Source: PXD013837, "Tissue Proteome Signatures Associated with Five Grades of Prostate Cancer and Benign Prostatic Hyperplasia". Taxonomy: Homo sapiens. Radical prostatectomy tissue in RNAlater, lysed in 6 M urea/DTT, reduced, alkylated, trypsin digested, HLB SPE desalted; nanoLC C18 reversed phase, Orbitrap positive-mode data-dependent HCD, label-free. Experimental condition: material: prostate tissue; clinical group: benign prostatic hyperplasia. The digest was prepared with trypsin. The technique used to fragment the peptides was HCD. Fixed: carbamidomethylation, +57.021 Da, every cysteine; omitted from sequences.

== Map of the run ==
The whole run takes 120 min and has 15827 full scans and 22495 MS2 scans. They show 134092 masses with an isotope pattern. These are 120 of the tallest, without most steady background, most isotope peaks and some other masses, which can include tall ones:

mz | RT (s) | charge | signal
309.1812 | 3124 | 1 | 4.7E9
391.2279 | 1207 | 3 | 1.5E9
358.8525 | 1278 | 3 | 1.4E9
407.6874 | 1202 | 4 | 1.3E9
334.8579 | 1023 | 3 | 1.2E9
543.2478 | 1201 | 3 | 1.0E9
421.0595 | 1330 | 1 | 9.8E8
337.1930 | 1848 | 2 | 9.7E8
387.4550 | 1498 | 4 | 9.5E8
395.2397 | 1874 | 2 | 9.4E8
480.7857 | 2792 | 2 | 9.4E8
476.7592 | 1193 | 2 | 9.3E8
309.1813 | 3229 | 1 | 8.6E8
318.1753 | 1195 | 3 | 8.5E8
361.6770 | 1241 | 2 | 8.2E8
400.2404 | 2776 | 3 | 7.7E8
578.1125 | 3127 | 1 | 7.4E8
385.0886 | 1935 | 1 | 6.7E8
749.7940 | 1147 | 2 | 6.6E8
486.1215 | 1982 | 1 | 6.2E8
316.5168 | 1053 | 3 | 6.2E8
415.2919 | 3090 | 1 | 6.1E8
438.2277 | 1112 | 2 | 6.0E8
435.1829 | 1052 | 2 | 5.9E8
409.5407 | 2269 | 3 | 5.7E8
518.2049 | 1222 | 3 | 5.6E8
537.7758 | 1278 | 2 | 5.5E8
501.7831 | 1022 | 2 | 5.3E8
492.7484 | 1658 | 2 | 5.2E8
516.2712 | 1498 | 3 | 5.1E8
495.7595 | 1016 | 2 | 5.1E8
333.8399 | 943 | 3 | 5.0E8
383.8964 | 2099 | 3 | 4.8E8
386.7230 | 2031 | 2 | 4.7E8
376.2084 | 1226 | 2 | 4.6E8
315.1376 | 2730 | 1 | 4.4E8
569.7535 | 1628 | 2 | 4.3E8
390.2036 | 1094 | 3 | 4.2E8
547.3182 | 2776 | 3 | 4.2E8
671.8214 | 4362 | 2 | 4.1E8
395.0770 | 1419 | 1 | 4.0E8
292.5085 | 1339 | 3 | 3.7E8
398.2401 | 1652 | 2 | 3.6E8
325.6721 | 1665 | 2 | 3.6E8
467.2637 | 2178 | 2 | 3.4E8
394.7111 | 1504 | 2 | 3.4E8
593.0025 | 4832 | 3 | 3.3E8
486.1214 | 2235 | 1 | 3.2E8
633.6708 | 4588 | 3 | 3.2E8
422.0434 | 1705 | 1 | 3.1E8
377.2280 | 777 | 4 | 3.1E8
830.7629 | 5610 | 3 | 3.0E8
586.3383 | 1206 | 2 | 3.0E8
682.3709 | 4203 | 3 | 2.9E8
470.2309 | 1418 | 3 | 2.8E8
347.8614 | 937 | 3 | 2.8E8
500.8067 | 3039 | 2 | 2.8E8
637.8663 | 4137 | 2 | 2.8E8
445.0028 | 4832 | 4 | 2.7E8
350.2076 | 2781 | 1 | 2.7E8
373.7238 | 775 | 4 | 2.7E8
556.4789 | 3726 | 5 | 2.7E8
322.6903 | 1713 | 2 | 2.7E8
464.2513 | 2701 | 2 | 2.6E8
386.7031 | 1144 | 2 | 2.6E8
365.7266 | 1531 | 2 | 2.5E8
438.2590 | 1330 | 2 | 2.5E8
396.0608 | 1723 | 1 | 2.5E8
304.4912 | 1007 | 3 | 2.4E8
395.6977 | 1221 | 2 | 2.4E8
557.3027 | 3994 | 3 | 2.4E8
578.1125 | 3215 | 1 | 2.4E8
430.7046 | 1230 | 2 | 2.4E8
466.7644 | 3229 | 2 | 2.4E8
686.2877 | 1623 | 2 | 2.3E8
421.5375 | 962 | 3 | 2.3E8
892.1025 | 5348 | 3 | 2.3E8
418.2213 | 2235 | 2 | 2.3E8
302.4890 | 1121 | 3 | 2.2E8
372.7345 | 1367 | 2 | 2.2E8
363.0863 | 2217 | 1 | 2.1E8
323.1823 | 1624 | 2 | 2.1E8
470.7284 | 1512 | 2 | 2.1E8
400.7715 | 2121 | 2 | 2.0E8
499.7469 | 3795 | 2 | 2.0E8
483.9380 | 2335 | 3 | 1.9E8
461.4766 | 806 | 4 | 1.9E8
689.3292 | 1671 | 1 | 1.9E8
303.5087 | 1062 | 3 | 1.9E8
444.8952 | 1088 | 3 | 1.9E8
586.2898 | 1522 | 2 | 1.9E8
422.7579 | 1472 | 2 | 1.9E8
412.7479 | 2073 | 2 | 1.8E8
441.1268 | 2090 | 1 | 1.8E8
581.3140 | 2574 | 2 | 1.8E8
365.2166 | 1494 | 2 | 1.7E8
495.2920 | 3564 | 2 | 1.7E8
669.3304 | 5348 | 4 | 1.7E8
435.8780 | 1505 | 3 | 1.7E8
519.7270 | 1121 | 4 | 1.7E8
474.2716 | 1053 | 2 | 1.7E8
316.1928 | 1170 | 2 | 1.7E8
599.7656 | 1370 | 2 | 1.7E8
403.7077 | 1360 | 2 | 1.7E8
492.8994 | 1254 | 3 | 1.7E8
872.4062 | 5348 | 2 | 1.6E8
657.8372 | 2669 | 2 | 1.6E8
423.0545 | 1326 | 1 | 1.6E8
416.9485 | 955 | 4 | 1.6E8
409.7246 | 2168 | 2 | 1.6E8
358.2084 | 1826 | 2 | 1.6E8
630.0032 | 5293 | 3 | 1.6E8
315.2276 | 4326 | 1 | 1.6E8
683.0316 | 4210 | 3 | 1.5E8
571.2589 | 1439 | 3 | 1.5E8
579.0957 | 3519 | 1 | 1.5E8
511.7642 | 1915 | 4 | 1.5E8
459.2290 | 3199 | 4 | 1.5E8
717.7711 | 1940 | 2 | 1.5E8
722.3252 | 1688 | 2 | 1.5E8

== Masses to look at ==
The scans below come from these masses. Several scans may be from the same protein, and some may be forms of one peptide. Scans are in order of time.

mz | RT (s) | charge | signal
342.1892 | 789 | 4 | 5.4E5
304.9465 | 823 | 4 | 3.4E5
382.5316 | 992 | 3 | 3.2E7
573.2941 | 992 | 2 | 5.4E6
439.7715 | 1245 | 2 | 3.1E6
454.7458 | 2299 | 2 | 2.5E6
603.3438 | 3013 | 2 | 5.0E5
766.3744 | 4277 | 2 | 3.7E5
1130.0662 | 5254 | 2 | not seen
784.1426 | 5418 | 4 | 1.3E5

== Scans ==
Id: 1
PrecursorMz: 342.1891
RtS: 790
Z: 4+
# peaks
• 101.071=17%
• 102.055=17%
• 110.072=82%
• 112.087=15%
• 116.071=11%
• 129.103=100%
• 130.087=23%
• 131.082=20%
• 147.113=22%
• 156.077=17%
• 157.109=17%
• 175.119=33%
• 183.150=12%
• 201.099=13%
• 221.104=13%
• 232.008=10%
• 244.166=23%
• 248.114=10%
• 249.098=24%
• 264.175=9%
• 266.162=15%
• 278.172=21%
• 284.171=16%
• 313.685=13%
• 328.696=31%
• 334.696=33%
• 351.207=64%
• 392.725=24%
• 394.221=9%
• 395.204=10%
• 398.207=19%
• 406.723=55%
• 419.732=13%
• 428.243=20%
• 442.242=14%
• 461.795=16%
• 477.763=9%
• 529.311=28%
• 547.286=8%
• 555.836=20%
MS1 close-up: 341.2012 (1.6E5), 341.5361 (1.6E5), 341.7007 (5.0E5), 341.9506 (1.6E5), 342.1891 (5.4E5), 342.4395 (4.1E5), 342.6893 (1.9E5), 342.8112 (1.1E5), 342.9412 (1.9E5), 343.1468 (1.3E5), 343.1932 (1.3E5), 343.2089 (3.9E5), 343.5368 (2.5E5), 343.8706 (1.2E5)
Likeliest peptide: RRLEEQAAQHK [99%]
Source protein: Plectin (PLEC, Q15149)
Assignments: 101.07 is imm Q, 102.06 is imm E, 110.07 is imm H, 112.09 is imm R-NH3, 129.10 is y1-H2O, 130.09 is y1-NH3, 147.11 is y1, 157.11 is b2++, 266.16 is y2-H2O, 278.17 is b4++, 284.17 is y2, 394.22 is y3-H2O, 395.20 is y3-NH3, 398.21 is b6-NH3++, 406.72 is b6++, 442.24 is b7++, 477.76 is b8++

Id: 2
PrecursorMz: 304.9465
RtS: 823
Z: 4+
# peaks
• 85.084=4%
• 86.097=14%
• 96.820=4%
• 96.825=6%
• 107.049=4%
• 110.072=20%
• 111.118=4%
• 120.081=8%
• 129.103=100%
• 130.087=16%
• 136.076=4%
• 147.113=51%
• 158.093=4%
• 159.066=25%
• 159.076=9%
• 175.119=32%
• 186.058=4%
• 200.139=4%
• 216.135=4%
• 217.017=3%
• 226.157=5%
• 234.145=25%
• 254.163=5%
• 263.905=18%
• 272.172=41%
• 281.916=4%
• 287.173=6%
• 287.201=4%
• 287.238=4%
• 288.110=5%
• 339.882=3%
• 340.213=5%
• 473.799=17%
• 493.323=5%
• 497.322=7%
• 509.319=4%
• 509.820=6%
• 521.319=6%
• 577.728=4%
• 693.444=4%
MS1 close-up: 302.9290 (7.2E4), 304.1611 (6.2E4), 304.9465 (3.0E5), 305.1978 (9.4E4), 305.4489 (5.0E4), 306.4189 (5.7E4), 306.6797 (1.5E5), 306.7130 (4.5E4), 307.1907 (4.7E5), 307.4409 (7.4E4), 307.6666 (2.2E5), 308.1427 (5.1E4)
Likeliest peptide: AKAPRPVPKPR [99%]
Source protein: Multivesicular body subunit 12A (MVB12A, Q96EY5)
Assignments: 158.09 is y1-NH3, 175.12 is y1, 200.14 is b2, 254.16 is y2-H2O, 272.17 is y2, 339.88 is y9+++, 473.80 is y8++, 497.32 is y4, 509.32 is y9++, 693.44 is y6

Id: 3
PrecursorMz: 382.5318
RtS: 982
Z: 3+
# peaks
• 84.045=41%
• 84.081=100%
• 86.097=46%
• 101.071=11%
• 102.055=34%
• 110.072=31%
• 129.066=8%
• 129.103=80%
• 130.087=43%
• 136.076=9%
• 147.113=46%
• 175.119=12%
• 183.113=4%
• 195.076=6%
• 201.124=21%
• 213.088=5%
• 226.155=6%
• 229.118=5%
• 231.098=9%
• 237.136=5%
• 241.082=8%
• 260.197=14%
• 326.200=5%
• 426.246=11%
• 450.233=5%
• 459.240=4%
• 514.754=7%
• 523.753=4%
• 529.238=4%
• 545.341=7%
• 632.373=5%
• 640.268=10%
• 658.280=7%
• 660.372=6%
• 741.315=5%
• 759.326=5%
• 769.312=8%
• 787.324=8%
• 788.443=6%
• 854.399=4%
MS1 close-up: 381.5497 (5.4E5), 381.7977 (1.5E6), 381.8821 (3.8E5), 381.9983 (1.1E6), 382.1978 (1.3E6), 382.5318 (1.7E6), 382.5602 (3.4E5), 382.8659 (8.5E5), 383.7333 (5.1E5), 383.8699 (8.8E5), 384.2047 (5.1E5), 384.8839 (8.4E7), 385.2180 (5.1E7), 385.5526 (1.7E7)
Likeliest peptide: VEEQDREIK [99%]
Source protein: Collagen alpha-1(XIV) chain (COL14A1, Q05707)
Assignments: 84.05 is imm E-H2O, 84.08 is imm K-NH3, 86.10 is imm L/I, 101.07 is imm Q, 102.06 is imm E, 129.10 is y1-H2O, 130.09 is y1-NH3, 147.11 is y1, 201.12 is a2, 229.12 is b2, 260.20 is y2, 450.23 is y7-H2O++, 459.24 is y7++, 514.75 is y8-H2O++, 529.24 is int EQDR, 545.34 is y4, 660.37 is y5

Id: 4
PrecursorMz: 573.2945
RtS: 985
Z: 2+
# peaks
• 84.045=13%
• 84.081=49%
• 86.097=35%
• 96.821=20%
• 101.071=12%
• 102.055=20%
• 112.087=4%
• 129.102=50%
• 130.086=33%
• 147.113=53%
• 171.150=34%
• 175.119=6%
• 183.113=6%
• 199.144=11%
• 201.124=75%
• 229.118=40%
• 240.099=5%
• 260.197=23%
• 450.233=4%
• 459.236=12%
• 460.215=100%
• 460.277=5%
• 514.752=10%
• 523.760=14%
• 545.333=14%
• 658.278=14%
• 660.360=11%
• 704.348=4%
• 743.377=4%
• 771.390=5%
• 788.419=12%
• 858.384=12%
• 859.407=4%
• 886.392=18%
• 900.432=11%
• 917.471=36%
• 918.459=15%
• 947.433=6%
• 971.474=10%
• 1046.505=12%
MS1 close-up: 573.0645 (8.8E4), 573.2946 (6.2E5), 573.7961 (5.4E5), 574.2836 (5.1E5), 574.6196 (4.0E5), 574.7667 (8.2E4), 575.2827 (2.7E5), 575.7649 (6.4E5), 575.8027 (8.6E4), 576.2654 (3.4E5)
The same neutral mass as scan 3, at another charge and at about the same time. Recurring here: scan 3's b2, y1, y2, y4, y5 and y7++.
Likeliest peptide: VEEQDREIK [99%]
Source protein: Collagen alpha-1(XIV) chain (COL14A1, Q05707)
Assignments: 84.05 is imm E-H2O, 84.08 is imm K-NH3, 86.10 is imm L/I, 101.07 is imm Q, 102.06 is imm E, 112.09 is imm R-NH3, 129.10 is y1-H2O, 130.09 is y1-NH3, 147.11 is y1, 201.12 is a2, 229.12 is b2, 260.20 is y2, 450.23 is y7-H2O++, 459.24 is y7++, 514.75 is y8-H2O++, 523.76 is y8++, 545.33 is y4, 660.36 is y5, 771.39 is y6-NH3, 788.42 is y6, 886.39 is b7, 900.43 is y7-NH3, 917.47 is y7, 1046.51 is y8

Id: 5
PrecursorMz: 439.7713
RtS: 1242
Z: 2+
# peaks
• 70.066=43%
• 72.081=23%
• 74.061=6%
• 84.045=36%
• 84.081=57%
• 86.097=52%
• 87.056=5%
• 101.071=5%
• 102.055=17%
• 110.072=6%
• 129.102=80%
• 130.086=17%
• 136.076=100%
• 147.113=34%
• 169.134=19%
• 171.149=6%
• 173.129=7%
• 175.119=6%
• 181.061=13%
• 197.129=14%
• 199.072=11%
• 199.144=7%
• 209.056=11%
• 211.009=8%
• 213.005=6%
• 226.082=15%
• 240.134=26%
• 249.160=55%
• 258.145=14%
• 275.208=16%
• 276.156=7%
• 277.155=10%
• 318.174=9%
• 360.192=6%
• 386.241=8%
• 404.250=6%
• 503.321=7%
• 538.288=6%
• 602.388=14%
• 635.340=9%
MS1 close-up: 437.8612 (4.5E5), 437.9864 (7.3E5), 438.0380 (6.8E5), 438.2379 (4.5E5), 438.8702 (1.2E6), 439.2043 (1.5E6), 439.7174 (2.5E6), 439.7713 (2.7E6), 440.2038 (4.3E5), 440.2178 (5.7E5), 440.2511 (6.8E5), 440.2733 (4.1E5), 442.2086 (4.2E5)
Likeliest peptide: YIVVEKK [99%]
Source protein: Beta-microseminoprotein (MSMB, P08118)
Assignments: 72.08 is imm V, 84.05 is imm E-H2O, 84.08 is imm K-NH3, 86.10 is imm L/I, 102.06 is imm E, 129.10 is y1-H2O, 130.09 is y1-NH3, 136.08 is imm Y, 147.11 is y1, 171.15 is int VV-CO, 199.14 is int VV, 240.13 is int EK-H2O, 249.16 is a2, 258.15 is int EK, 275.21 is y2, 277.16 is b2, 386.24 is y3-H2O, 404.25 is y3, 503.32 is y4, 602.39 is y5

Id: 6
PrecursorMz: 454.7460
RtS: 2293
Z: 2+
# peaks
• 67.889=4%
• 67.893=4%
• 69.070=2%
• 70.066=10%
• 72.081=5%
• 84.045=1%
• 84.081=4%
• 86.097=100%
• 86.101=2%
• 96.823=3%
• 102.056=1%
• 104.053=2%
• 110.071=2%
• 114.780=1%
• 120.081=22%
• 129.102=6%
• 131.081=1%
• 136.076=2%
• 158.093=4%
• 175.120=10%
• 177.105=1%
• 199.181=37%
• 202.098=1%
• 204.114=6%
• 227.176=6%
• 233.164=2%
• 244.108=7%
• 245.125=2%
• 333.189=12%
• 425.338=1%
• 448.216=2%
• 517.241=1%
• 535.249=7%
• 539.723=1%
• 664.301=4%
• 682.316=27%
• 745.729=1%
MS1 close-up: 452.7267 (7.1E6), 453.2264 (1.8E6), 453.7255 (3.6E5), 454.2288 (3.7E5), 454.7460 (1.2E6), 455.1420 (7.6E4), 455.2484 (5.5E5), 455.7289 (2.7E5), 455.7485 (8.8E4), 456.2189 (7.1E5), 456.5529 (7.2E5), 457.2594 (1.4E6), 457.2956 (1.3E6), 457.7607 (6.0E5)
Likeliest peptide: IIFSDASR [99%]
Source protein: Phosphoglucomutase-like protein 5 (PGM5, Q15124)
Assignments: 86.10 is imm L/I, 120.08 is imm F, 158.09 is y1-NH3, 175.12 is y1, 199.18 is a2, 227.18 is b2, 245.13 is y2-NH3, 333.19 is y3, 448.22 is y4, 517.24 is y5-H2O, 535.25 is y5, 664.30 is y6-H2O, 682.32 is y6

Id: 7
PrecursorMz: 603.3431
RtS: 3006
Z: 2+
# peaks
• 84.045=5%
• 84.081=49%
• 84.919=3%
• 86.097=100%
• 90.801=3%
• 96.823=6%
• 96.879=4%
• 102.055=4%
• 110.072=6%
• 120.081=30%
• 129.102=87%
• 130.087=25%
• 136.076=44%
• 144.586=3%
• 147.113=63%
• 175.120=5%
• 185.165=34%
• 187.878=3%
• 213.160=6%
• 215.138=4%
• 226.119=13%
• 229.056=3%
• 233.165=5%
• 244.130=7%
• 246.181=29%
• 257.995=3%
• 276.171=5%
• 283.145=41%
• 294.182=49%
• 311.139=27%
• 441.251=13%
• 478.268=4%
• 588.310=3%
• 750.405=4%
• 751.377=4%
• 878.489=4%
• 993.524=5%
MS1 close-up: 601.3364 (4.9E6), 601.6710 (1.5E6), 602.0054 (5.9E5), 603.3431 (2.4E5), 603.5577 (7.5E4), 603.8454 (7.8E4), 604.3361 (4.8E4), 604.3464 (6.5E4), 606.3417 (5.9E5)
Likeliest peptide: LVDKFLEDVK [80%]
Source protein: Alpha-1-antitrypsin (SERPINA1, P01009), if the peptide is right
Assignments: 84.05 is imm E-H2O, 84.08 is imm K-NH3, 86.10 is imm L/I, 102.06 is imm E, 120.08 is imm F, 129.10 is y1-H2O, 130.09 is y1-NH3, 147.11 is y1, 185.17 is a2, 213.16 is b2, 244.13 is int DK, 246.18 is y2, 276.17 is int KF, 750.41 is y6, 878.49 is y7, 993.52 is y8

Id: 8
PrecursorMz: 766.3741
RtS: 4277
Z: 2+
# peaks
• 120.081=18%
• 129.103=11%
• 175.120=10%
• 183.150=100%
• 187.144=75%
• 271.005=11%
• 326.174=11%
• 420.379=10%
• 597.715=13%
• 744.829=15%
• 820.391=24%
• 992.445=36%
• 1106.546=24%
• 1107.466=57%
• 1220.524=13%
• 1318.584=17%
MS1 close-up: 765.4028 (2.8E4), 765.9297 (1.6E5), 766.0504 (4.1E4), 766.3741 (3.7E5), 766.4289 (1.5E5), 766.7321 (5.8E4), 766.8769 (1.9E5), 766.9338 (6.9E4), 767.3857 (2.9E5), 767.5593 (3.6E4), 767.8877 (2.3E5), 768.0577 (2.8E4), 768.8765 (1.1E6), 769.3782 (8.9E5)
Likeliest peptide: TIPIDGDFFSYTR [90%]
Source protein: Aldehyde dehydrogenase, mitochondrial (ALDH2, P05091)
Assignments: 120.08 is imm F, 175.12 is y1, 187.14 is a2, 820.39 is y6, 992.45 is y8, 1107.47 is y9

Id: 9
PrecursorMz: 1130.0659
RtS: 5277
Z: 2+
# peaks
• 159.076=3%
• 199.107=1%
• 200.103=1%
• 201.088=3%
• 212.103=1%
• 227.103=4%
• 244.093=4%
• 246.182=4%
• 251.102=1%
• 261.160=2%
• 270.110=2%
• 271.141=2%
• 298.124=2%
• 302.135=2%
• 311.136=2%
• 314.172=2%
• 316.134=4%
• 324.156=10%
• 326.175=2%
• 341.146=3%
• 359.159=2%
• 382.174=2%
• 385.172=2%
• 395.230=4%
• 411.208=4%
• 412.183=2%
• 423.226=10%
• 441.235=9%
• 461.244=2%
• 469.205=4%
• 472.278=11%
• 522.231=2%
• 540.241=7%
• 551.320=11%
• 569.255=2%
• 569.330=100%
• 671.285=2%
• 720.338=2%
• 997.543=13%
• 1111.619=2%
Likeliest peptide: GTEAAGAMFLEAIPMSIPPEVK [90%]
Source protein: Alpha-1-antitrypsin (SERPINA1, P01009)
Assignments: 159.08 is b2, 199.11 is int PE-CO, 200.10 is int AAG, 201.09 is int EA, 227.10 is int PE, 246.18 is y2, 261.16 is int FL, 270.11 is b3-H2O, 271.14 is int AAGA, 298.12 is int PMS-H2O, 302.14 is int TEA, 314.17 is int LEA, 316.13 is int PMS, 324.16 is int PPE, 326.18 is int PEV, 341.15 is b4-H2O, 359.16 is b4, 395.23 is int SIPP, 412.18 is b5-H2O, 423.23 is int PPEV, 461.24 is int FLEA, 469.21 is b6-H2O, 472.28 is y4, 540.24 is b7-H2O, 551.32 is y5-H2O, 569.33 is y5, 671.29 is b8-H2O, 997.54 is y9

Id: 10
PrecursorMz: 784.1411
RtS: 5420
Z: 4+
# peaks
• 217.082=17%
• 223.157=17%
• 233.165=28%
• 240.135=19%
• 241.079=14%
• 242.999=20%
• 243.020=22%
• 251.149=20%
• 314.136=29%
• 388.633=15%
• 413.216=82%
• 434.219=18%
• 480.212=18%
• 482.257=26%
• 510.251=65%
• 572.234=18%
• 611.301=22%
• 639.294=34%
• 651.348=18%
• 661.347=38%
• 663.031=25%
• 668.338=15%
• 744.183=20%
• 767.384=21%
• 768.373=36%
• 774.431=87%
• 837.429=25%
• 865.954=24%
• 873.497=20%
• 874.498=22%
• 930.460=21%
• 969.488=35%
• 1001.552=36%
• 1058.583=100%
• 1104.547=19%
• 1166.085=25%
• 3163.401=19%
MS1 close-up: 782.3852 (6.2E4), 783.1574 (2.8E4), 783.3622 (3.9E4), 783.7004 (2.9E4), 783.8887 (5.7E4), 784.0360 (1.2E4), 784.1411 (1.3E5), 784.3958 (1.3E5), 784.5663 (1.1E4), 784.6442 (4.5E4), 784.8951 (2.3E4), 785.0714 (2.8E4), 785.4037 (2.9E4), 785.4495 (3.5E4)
Likeliest peptide: no reliable match

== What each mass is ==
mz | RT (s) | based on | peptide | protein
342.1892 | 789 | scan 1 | RRLEEQAAQHK | PLEC
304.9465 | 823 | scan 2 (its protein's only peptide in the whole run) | AKAPRPVPKPR | MVB12A (rests on one peptide)
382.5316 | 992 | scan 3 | VEEQDREIK | COL14A1
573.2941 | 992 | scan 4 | VEEQDREIK | COL14A1
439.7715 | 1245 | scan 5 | YIVVEKK | MSMB
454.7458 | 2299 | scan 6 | IIFSDASR | PGM5
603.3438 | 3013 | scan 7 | LVDKFLEDVK (uncertain) | SERPINA1, if the peptide is right
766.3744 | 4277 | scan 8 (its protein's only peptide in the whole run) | TIPIDGDFFSYTR | ALDH2 (rests on one peptide)
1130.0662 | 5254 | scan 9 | GTEAAGAMFLEAIPMSIPPEVK | SERPINA1
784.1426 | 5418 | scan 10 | unknown | -